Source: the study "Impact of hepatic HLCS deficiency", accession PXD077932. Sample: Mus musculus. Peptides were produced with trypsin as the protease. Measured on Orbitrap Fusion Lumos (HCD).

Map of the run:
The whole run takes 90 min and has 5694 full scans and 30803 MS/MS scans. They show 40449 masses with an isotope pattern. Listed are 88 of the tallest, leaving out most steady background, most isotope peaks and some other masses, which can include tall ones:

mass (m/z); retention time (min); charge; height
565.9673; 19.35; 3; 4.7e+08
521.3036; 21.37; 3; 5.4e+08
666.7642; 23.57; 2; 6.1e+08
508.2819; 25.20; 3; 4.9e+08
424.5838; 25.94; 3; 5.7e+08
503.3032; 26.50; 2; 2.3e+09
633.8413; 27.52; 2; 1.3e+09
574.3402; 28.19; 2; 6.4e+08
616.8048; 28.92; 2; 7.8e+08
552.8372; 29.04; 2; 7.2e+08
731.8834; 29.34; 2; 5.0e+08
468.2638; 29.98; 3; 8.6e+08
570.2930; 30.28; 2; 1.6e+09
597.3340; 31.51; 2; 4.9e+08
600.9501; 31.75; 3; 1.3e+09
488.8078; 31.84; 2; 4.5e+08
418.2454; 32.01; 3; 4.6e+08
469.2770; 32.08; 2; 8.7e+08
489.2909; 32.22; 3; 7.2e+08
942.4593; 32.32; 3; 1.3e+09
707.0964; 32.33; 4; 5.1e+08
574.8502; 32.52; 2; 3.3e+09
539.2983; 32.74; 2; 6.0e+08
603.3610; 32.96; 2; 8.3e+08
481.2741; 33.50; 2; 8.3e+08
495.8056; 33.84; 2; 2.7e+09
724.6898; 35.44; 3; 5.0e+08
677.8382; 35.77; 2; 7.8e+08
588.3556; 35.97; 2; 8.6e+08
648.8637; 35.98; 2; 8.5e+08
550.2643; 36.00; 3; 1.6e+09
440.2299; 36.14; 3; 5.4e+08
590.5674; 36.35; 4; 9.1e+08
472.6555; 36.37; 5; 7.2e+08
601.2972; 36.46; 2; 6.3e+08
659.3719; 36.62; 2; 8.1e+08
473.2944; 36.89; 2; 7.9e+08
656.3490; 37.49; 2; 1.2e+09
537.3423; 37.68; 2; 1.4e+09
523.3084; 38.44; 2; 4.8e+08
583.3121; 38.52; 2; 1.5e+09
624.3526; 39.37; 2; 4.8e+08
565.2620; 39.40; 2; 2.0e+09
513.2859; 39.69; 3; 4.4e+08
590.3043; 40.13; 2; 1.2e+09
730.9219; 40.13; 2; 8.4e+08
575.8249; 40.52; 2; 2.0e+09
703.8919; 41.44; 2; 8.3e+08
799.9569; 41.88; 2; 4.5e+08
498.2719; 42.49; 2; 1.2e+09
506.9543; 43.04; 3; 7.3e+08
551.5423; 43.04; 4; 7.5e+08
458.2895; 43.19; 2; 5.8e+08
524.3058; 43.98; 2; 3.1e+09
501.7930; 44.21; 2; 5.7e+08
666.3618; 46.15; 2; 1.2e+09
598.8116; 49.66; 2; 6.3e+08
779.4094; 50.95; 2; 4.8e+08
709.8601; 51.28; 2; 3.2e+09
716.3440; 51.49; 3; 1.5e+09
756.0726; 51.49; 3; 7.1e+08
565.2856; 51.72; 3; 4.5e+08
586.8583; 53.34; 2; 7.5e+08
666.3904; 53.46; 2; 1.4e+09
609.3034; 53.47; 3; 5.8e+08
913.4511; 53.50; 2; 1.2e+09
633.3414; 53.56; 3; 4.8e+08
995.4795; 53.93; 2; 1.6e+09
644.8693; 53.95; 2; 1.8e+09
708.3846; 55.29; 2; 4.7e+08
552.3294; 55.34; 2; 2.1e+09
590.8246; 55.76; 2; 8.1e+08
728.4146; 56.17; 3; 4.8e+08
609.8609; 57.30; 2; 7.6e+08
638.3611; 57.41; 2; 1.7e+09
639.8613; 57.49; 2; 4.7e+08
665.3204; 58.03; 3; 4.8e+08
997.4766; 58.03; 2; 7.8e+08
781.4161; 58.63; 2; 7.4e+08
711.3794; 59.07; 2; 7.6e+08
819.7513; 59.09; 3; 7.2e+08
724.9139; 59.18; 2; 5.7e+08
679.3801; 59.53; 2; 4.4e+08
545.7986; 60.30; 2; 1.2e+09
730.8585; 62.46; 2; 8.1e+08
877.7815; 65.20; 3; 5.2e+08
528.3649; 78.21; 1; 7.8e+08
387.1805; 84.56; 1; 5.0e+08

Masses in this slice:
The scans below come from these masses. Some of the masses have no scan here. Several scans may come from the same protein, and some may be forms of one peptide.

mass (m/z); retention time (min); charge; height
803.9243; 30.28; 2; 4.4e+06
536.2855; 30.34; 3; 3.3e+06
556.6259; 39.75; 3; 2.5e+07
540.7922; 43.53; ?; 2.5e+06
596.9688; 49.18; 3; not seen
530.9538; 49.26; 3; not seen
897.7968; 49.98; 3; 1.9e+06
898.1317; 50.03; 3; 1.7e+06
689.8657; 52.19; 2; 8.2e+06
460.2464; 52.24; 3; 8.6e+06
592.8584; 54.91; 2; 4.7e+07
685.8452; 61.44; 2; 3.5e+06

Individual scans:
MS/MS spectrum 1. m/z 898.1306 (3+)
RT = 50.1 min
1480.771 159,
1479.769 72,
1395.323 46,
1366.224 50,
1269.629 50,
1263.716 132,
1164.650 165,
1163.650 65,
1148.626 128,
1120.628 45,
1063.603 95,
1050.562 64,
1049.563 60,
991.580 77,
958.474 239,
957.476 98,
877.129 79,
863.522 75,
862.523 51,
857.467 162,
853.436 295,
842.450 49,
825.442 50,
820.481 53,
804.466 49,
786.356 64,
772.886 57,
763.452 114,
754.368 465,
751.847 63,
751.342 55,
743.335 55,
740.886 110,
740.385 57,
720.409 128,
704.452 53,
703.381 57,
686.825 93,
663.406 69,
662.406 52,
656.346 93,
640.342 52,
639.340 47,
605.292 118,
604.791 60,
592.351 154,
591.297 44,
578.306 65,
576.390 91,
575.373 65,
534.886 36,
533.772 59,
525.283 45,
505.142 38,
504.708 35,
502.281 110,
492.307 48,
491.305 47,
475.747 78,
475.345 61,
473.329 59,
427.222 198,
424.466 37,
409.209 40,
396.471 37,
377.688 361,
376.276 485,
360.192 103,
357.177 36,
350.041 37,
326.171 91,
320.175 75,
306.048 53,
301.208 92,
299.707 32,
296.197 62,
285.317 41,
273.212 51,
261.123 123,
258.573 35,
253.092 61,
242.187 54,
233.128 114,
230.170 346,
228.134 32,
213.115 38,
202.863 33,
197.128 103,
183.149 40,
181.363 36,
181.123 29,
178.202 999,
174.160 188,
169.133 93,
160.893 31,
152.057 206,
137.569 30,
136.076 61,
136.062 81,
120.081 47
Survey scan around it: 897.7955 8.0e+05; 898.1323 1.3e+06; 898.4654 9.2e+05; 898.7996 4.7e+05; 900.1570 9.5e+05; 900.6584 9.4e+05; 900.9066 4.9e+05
Suggested sequence: (+229.16)-GSQHDVPVVPLDM(+15.99)VDHQTDK(+229.16) picked at isotope +1, probability 98%
Identified fragments:
230.17  cleaved tag
296.20  int VPV
320.18  b4++
326.17  int PLD
376.28  y1+
377.69  b5++
427.22  b6++
475.75  b7++
491.31  y2+
502.28  b3+
525.28  b8++
592.35  y3+
639.34  b4+
640.34  b4+ iso1
703.38  y4-NH3+
720.41  y4+
754.37  b5+
825.44  a6+
853.44  b6+
857.47  y5+
1049.56  b8+
1050.56  b8+ iso1
1120.63  a9+
1148.63  b9+
1269.63  y9-CH4SO+
1479.77  y11-CH4SO+
1480.77  y11-CH4SO+ iso1

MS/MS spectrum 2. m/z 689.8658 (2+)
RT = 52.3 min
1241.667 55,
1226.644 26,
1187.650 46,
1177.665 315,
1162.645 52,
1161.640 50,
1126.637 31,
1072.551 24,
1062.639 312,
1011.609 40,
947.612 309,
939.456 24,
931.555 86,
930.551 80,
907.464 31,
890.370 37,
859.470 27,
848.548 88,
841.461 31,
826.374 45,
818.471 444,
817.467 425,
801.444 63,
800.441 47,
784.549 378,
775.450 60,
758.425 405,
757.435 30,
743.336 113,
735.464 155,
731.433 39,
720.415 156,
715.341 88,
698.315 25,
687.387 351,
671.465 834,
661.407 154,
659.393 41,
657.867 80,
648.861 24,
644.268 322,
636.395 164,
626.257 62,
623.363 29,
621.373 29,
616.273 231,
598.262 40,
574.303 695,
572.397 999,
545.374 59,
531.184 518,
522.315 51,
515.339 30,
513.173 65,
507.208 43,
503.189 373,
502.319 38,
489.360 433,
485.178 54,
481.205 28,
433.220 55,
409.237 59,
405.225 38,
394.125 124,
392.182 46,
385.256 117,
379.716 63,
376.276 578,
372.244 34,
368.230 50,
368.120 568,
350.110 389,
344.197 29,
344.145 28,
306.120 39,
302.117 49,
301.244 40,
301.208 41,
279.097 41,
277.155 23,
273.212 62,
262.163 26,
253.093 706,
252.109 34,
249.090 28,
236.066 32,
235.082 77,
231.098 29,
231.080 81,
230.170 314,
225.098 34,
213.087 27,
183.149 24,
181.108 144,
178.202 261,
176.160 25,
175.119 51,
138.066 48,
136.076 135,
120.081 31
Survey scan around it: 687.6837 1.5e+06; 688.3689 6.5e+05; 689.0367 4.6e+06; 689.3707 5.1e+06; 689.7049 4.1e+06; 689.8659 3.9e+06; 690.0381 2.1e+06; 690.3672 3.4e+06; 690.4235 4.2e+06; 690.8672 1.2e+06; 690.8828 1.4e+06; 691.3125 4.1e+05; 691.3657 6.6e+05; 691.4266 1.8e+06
Suggested sequence: HDDYLVM(+15.99)LK(+229.16), probability 99%
Identified fragments:
136.08  imm Y
225.10  a2+
230.17  cleaved tag
235.08  b2-H2O+
253.09  b2+
350.11  b3-H2O+
368.12  b3+
376.28  y1+
392.18  int DYL
394.13  int DDY
489.36  y2+
503.19  a4+
507.21  int DDYL
513.17  b4-H2O+
531.18  b4+
572.40  y3-CH4SO+
616.27  a5+
626.26  b5-H2O+
636.40  y3+
644.27  b5+
657.87  p-CH4SO++
671.47  y4-CH4SO+
715.34  a6+
735.46  y4+
743.34  b6+
784.55  y5-CH4SO+
826.37  b7-CH4SO+
848.55  y5+
890.37  b7+
939.46  b8-CH4SO+
947.61  y6-CH4SO+
1011.61  y6+
1062.64  y7-CH4SO+
1126.64  y7+
1177.67  y8-CH4SO+
1241.67  y8+

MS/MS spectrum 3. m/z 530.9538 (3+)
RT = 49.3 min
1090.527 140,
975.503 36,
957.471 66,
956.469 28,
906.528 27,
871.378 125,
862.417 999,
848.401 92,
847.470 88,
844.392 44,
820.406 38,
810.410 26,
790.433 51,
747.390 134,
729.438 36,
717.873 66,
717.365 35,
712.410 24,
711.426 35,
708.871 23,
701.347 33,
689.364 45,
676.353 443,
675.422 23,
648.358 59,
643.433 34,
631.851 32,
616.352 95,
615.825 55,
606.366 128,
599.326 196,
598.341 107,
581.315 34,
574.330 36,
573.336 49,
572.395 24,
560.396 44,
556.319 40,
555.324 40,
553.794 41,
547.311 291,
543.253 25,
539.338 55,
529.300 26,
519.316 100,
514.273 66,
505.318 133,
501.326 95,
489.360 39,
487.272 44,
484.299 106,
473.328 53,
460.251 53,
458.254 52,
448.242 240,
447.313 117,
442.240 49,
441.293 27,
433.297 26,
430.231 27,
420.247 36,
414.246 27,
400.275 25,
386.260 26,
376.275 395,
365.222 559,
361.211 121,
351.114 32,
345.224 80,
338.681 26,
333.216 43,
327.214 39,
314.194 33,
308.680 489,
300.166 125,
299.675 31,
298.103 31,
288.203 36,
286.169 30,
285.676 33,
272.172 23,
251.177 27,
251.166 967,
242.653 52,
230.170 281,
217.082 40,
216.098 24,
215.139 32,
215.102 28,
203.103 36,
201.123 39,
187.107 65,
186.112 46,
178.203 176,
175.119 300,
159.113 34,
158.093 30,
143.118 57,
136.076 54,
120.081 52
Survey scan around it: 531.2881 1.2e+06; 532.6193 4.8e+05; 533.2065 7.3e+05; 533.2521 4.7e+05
Suggested sequence: (+229.16)-MSVEADIN(+0.98)GLRR, probability 99%
Identified fragments:
158.09  y1-NH3+
159.11  int SV-CO
175.12  y1+
187.11  int SV
230.17  cleaved tag
242.65  y4-NH3++
251.17  y4++
300.17  y5-NH3++
308.68  y5++
314.19  y2-NH3+
327.21  int GLR
333.22  a1+
361.21  b1+
365.22  y6++
420.25  a2+
430.23  b2-H2O+
442.24  int N(+0.98)GLR
448.24  b2+
458.25  y8++
484.30  y4-NH3+
501.33  y4+
519.32  a3+
529.30  b3-H2O+
547.31  b3+
599.33  y5-NH3+
615.83  y11++
616.35  y5+
648.36  a4+
676.35  b4+
708.87  b11++
712.41  y6-NH3+
729.44  y6+
747.39  b5+
862.42  b6+
975.50  b7+
1090.53  b8+

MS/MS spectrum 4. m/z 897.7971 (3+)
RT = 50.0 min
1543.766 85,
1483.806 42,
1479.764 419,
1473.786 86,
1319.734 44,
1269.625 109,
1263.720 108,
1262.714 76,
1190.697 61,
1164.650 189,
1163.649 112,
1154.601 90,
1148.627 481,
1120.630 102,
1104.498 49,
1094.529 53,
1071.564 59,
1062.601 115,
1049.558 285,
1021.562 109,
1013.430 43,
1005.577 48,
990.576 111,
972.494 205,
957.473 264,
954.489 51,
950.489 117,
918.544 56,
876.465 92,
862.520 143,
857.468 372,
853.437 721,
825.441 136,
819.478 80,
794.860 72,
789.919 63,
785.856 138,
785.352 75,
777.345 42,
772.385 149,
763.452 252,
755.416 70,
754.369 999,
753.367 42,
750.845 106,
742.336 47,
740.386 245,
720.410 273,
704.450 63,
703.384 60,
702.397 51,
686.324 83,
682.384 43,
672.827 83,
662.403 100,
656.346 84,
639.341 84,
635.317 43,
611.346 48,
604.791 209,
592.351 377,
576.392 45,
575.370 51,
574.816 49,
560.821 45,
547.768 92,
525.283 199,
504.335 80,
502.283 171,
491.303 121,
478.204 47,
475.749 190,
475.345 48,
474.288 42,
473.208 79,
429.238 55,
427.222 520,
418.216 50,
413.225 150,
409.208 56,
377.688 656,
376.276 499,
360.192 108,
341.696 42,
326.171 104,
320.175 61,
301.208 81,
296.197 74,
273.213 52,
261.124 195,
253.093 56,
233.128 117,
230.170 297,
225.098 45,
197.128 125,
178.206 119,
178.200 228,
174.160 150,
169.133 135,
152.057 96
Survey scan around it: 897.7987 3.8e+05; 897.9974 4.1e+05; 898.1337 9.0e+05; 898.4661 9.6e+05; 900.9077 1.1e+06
Suggested sequence: (+229.16)-GSQHDVPVVPLDM(+15.99)VDHQTDK(+229.16), probability 99%
Identified fragments:
169.13  int VP-CO
197.13  int VP
225.10  int HD-CO
230.17  cleaved tag
253.09  int HD
296.20  int VPV
320.18  b4++
326.17  int PLD
376.28  y1+
377.69  b5++
418.22  b6-H2O++
427.22  b6++
429.24  y5++
473.21  int PLDM(+15.99)
474.29  a3+
475.75  b7++
491.30  y2+
502.28  b3+
525.28  b8++
574.82  b9++
592.35  y3+
611.35  a4+
639.34  b4+
702.40  y4-H2O+
703.38  y4-NH3+
720.41  y4+
740.39  y11-CH4SO++
754.37  b5+
772.39  y11++
825.44  a6+
853.44  b6+
857.47  y5+
876.47  p-CH4SO+++
950.49  b7+
954.49  y6-H2O+
972.49  y6+
1021.56  a8+
1049.56  b8+
1071.56  y7+
1120.63  a9+
1148.63  b9+
1154.60  y8-CH4SO+
1269.63  y9-CH4SO+
1473.79  b12+
1479.76  y11-CH4SO+
1543.77  y11+
Further peaks fit a co-eluting peptide: (+229.16)-APEEVSDHNYESIQVTSAQK(+229.16) (3+, m/z 897.46): y2+ 504.34, y3+ 575.37, b4+ 656.35, y4+ 662.40, b5+ 755.42, y5+ 763.45, y6+ 862.52, b7+ 957.47, y7+ 990.58, b8+ 1094.53, y9+ 1190.70, y10+ 1319.73

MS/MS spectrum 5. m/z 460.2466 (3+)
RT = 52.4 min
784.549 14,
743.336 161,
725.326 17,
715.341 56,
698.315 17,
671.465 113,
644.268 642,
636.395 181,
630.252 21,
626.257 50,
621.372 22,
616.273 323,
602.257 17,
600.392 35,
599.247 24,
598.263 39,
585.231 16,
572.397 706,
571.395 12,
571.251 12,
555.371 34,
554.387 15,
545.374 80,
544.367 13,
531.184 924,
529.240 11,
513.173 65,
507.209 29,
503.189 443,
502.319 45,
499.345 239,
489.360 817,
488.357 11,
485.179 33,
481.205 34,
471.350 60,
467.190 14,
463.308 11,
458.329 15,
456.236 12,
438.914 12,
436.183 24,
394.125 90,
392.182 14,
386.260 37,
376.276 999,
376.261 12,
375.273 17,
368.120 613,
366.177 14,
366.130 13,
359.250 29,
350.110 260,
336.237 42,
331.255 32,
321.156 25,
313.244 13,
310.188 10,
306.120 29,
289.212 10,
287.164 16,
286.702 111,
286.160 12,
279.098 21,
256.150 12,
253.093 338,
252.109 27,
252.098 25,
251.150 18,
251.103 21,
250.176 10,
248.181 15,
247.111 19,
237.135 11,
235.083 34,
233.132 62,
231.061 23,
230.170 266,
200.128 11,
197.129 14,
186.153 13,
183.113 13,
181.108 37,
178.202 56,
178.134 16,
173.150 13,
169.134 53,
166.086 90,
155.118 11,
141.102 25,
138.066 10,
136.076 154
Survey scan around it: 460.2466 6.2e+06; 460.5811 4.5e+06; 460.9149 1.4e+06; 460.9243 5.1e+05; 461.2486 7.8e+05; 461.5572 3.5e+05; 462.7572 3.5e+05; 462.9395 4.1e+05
Same neutral mass as scan 2, in a different charge state and at about the same time. Shared peaks include that scan's b2+, b3+, b4+, b5+, b6+, y1+, y2+ and y3+.
Suggested sequence: HDDYLVM(+15.99)LK(+229.16), probability 99%
Identified fragments:
136.08  imm Y
230.17  cleaved tag
231.06  int DD
235.08  b2-H2O+
247.11  int VM(+15.99)
251.10  int DY-CO
253.09  b2+
279.10  int DY
310.19  y3-NH3++
350.11  b3-H2O+
359.25  y1-NH3+
368.12  b3+
376.28  y1+
392.18  int DYL
394.13  int DDY
438.91  p-CH4SO+++
471.35  y2-H2O+
489.36  y2+
503.19  a4+
507.21  int DDYL
513.17  b4-H2O+
531.18  b4+
572.40  y3-CH4SO+
616.27  a5+
626.26  b5-H2O+
636.40  y3+
644.27  b5+
671.47  y4-CH4SO+
715.34  a6+
725.33  b6-H2O+
743.34  b6+
784.55  y5-CH4SO+

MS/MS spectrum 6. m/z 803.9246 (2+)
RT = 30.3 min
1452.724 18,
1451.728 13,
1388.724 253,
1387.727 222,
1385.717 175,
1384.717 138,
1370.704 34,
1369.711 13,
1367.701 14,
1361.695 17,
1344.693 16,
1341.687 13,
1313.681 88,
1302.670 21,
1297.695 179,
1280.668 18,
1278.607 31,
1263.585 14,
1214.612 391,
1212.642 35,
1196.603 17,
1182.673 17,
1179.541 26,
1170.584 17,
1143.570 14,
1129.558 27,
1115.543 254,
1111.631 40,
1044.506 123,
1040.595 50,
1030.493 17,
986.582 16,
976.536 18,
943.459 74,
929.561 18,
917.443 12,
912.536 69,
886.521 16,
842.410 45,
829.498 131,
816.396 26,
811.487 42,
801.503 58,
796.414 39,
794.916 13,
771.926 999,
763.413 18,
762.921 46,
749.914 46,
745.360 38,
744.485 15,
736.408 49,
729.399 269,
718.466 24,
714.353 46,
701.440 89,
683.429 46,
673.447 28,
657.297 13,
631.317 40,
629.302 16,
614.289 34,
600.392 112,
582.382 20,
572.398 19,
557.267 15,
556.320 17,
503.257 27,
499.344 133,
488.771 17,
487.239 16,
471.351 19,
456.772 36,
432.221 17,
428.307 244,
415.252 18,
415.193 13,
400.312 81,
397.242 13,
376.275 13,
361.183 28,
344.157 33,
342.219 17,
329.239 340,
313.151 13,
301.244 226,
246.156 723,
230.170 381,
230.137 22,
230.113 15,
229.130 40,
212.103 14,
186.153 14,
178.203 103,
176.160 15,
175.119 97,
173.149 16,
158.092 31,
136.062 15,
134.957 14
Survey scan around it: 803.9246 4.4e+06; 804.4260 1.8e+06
Suggested sequence: (+229.16)-VVATTQM(+15.99)QAADAR, probability 99%
Identified fragments:
158.09  y1-NH3+
175.12  y1+
229.13  y2-NH3+
230.17  cleaved tag
246.16  y2+
301.24  a1+
329.24  b1+
344.16  y3-NH3+
361.18  y3+
400.31  a2+
415.19  y4-NH3+
428.31  b2+
432.22  y4+
471.35  a3+
499.34  b3+
503.26  y5+
572.40  a4+
582.38  b4-H2O+
600.39  b4+
614.29  y6-NH3+
631.32  y6+
673.45  a5+
683.43  b5-H2O+
701.44  b5+
714.35  y7-CH4SO+
771.93  p-CH4SO++
794.92  p-H2O++
801.50  a6+
811.49  b6-H2O+
829.50  b6+
842.41  y8-CH4SO+
912.54  b7-CH4SO+
943.46  y9-CH4SO+
976.54  b7+
1040.60  b8-CH4SO+
1044.51  y10-CH4SO+
1111.63  b9-CH4SO+
1115.54  y11-CH4SO+
1179.54  y11+
1182.67  b10-CH4SO+
1214.61  y12-CH4SO+
1278.61  y12+
1297.70  b11-CH4SO+
1361.70  b11+

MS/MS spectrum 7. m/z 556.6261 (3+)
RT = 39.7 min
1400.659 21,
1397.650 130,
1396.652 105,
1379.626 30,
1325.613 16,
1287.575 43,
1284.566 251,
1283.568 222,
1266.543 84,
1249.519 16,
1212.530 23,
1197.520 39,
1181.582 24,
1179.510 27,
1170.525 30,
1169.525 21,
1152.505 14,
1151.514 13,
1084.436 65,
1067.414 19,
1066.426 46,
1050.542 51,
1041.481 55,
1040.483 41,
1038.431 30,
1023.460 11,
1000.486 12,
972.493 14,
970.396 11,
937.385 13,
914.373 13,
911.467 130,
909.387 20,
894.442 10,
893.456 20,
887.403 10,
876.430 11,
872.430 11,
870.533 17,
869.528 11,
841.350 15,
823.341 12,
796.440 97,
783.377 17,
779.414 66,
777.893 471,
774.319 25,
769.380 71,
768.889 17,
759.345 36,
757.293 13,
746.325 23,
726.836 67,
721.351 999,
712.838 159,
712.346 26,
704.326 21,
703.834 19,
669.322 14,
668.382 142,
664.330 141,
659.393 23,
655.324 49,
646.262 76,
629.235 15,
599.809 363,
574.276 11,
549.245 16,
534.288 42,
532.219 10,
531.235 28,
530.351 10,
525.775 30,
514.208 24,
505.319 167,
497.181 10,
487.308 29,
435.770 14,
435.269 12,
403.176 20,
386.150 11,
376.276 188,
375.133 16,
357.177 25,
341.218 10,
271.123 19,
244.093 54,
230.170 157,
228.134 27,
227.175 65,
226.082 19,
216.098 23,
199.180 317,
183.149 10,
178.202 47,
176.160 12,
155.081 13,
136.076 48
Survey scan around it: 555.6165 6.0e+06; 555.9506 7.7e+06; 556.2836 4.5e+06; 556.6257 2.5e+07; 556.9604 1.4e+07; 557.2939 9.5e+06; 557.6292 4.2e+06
Suggested sequence: ILNEMRDQYEK(+229.16), probability 99%
Identified fragments:
136.08  imm Y
199.18  a2+
216.10  int NE-CO
226.08  int NE-H2O
227.18  b2+
228.13  int LN
230.17  cleaved tag
244.09  int NE
341.22  b3+
357.18  int LNE
375.13  int NEM
376.28  y1+
403.18  int MRD
487.31  y2-H2O+
505.32  y2+
525.78  y6-NH3++
531.24  int NEMR
532.22  int EMRD
534.29  y6++
599.81  y7++
655.32  y8-H2O++
664.33  y8++
668.38  y3+
712.35  y9-H2O++
712.84  y9-NH3++
721.35  y9++
768.89  y10-H2O++
769.38  y10-NH3++
777.89  y10++
779.41  y4-NH3+
796.44  y4+
872.43  b7+
893.46  y5-H2O+
894.44  y5-NH3+
911.47  y5+
972.49  a8+
1000.49  b8+
1050.54  y6-NH3+
1181.58  y7-NH3+

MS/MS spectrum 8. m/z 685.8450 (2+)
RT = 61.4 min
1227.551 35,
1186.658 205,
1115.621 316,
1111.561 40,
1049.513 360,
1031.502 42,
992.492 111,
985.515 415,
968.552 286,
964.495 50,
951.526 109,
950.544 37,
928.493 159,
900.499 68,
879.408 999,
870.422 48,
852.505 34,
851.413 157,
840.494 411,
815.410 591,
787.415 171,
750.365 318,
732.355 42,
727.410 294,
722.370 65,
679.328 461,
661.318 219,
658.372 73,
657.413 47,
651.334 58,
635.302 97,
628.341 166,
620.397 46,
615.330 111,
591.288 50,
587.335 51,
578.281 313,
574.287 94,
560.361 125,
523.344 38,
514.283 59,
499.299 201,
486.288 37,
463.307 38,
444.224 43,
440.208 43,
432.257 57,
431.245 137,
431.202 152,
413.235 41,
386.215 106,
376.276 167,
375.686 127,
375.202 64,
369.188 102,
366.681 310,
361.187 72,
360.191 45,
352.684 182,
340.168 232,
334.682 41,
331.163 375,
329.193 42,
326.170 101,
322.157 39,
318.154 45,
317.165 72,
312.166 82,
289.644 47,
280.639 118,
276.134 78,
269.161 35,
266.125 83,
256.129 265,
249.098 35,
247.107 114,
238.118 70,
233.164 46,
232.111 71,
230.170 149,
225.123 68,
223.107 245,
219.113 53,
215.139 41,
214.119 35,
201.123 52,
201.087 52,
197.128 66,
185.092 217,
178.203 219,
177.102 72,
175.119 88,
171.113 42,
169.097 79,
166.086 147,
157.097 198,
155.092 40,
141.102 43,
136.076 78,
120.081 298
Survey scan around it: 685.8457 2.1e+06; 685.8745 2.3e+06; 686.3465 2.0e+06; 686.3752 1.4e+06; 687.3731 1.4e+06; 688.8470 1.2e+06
Suggested sequence: (+229.16)-GGSM(+15.99)TAELGVGF, probability 99%
Identified fragments:
120.08  imm F
166.09  y1+
214.12  int GVG
223.11  y2+
230.17  cleaved tag
361.19  y4-H2O+
413.24  b3-H2O+
431.25  b3+
514.28  b4-CH4SO+
578.28  b4+
615.33  b5-CH4SO+
651.33  a5+
661.32  b5-H2O+
679.33  b5+
722.37  a6+
732.36  b6-H2O+
750.37  b6+
815.41  b7-CH4SO+
851.41  a7+
879.41  b7+
928.49  b8-CH4SO+
964.50  a8+
985.52  b9-CH4SO+
992.49  b8+
1031.50  b9-H2O+
1049.51  b9+

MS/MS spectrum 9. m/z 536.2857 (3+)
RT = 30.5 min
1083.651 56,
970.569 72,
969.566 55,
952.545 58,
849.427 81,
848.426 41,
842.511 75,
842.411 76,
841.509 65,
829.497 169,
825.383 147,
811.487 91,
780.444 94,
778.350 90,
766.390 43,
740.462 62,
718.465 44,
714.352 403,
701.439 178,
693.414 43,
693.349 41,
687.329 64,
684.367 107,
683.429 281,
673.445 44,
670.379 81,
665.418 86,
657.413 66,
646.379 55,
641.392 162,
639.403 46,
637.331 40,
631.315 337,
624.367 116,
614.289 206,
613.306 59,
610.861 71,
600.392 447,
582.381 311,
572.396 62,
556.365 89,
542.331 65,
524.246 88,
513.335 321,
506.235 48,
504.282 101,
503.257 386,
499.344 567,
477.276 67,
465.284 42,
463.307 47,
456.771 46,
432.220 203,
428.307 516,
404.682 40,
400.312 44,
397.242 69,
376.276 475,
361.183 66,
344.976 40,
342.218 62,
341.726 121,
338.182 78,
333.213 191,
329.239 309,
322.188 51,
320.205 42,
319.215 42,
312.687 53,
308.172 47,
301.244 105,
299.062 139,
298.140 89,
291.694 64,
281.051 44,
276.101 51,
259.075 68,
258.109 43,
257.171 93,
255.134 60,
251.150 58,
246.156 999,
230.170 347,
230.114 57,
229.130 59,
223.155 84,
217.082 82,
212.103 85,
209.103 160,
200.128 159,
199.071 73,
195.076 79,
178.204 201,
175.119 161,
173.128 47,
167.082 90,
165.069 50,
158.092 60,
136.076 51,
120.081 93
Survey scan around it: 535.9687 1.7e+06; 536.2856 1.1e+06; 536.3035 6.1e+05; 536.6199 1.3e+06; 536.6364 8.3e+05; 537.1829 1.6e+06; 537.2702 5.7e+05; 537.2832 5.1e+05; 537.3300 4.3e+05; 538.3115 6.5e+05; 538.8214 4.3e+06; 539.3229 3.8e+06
Same neutral mass as scan 6, at another charge and at about the same time. Shared peaks include that scan's b5+, b6+, y1+, y2+, y3+, y4+, y5+ and y6+.
Suggested sequence: (+229.16)-VVATTQM(+15.99)QAADAR, probability 99%
Identified fragments:
158.09  y1-NH3+
175.12  y1+
212.10  int TQ-H2O
229.13  y2-NH3+
230.11  int TQ
230.17  cleaved tag
246.16  y2+
258.11  int AAD
276.10  int QM(+15.99)
301.24  a1+
329.24  b1+
361.18  y3+
400.31  a2+
428.31  b2+
432.22  y4+
499.34  b3+
503.26  y5+
572.40  a4+
582.38  b4-H2O+
600.39  b4+
613.31  y6-H2O+
614.29  y6-NH3+
631.32  y6+
673.45  a5+
683.43  b5-H2O+
701.44  b5+
714.35  y7-CH4SO+
778.35  y7+
811.49  b6-H2O+
829.50  b6+
842.41  y8-CH4SO+

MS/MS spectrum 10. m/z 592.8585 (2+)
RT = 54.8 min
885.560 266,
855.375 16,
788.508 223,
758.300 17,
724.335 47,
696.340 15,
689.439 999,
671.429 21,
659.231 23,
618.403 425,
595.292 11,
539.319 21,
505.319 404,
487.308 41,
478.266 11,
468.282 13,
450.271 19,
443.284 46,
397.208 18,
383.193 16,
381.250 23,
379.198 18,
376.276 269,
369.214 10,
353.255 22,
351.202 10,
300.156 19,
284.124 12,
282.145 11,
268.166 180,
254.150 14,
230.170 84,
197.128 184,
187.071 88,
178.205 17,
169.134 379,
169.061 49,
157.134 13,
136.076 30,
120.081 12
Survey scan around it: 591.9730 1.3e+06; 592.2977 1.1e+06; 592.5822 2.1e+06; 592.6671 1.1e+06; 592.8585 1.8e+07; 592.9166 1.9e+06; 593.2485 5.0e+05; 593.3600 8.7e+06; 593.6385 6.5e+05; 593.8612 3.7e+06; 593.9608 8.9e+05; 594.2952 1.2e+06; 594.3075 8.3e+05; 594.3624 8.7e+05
Suggested sequence: EGLPVALEK(+229.16), probability 99%
Identified fragments:
169.06  b2-H2O+
169.13  int PV-CO
187.07  b2+
197.13  int PV
230.17  cleaved tag
268.17  int GLP
282.15  b3-H2O+
300.16  b3+
369.21  a4+
376.28  y1+
379.20  b4-H2O+
381.25  int LPVA
397.21  b4+
443.28  y6++
478.27  b5-H2O+
487.31  y2-H2O+
505.32  y2+
618.40  y3+
671.43  y4-H2O+
689.44  y4+
788.51  y5+
885.56  y6+

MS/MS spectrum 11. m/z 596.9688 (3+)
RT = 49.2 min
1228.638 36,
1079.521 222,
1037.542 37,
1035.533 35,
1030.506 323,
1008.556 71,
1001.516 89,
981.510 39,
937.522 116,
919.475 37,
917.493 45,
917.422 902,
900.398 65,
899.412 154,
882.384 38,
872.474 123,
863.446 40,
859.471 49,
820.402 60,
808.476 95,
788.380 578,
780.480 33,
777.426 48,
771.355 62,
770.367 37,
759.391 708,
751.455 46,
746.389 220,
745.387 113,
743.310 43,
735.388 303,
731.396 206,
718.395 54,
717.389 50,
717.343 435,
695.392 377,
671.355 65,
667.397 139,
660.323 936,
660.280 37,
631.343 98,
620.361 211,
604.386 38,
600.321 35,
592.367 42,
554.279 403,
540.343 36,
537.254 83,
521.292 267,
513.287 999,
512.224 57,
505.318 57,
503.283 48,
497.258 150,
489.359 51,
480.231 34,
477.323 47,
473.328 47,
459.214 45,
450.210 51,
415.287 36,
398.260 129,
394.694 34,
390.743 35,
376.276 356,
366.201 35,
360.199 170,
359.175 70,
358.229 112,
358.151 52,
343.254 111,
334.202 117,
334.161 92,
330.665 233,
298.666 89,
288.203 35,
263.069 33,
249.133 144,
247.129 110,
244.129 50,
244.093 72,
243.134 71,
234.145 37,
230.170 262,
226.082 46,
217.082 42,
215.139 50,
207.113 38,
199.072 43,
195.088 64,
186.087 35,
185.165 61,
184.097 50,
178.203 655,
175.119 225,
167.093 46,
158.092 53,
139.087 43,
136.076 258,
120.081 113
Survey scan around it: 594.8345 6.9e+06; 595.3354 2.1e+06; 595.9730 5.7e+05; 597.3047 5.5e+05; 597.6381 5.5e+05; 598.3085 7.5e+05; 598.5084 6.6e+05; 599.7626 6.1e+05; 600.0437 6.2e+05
Suggested sequence: (+229.16)-PADM(+15.99)VIEAYGHGQR, probability 99%
Identified fragments:
136.08  imm Y
158.09  y1-NH3+
167.09  int GH-CO
175.12  y1+
186.09  int GQ
195.09  int GH
215.14  int IE-CO
230.17  cleaved tag
243.13  int IE
249.13  y4++
263.07  int DM(+15.99)
358.15  int YGH
359.18  y6++
360.20  y3+
394.69  y7++
398.26  b2+
450.21  y8-H2O++
459.21  y8++
480.23  y4-NH3+
497.26  y4+
513.29  b3+
537.25  y5-NH3+
554.28  y5+
660.32  b4+
695.39  b5-CH4SO+
717.34  y6+
731.40  a5+
759.39  b5+
771.36  y7-NH3+
788.38  y7+
808.48  b6-CH4SO+
872.47  b6+
899.41  y8-H2O+
900.40  y8-NH3+
917.42  y8+
937.52  b7-CH4SO+
1001.52  b7+
1008.56  b8-CH4SO+
1030.51  y9+
1228.64  b10-CH4SO+

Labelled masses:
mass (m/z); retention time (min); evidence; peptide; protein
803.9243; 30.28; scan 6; (+229.16)-VVATTQM(+15.99)QAADAR; Anpep
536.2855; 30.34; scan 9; (+229.16)-VVATTQM(+15.99)QAADAR; Anpep
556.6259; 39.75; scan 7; ILNEMRDQYEK(+229.16); KRT14 of Homo sapiens (or a close relative), a contaminant
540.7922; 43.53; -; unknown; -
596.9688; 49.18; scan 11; (+229.16)-PADM(+15.99)VIEAYGHGQR; Plpbp
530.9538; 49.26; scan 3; (+229.16)-MSVEADIN(+0.98)GLRR; KRT14 of Homo sapiens (or a close relative), a contaminant
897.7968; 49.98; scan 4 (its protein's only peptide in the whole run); (+229.16)-GSQHDVPVVPLDM(+15.99)VDHQTDK(+229.16); Casp6 (rests on one peptide)
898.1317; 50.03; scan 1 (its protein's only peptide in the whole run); (+229.16)-GSQHDVPVVPLDM(+15.99)VDHQTDK(+229.16) picked at isotope +1; Casp6 (rests on one peptide)
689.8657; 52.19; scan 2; HDDYLVM(+15.99)LK(+229.16); RTRAF
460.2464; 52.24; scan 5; HDDYLVM(+15.99)LK(+229.16); RTRAF
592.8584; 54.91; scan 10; EGLPVALEK(+229.16); RTRAF
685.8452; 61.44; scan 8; (+229.16)-GGSM(+15.99)TAELGVGF; Plpbp

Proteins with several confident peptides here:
- Scans 2, 5 and 10: 2 peptides of RNA transcription, translation and transport factor protein (RTRAF, Q9CQE8). These scans cover residues 146-154 and 177-185 of its 244 residues.
- Scans 3 and 7: 2 peptides of Keratin, type I cytoskeletal 14 (KRT14, P02533, Homo sapiens), a common contaminant. These scans cover residues 212-223 and 283-293 of its 472 residues. Each could also come from a close relative.
- Scans 8 and 11: 2 peptides of Pyridoxal phosphate homeostasis protein (Plpbp, Q9Z2Y8). These scans cover residues 4-15 and 50-63 of its 274 residues.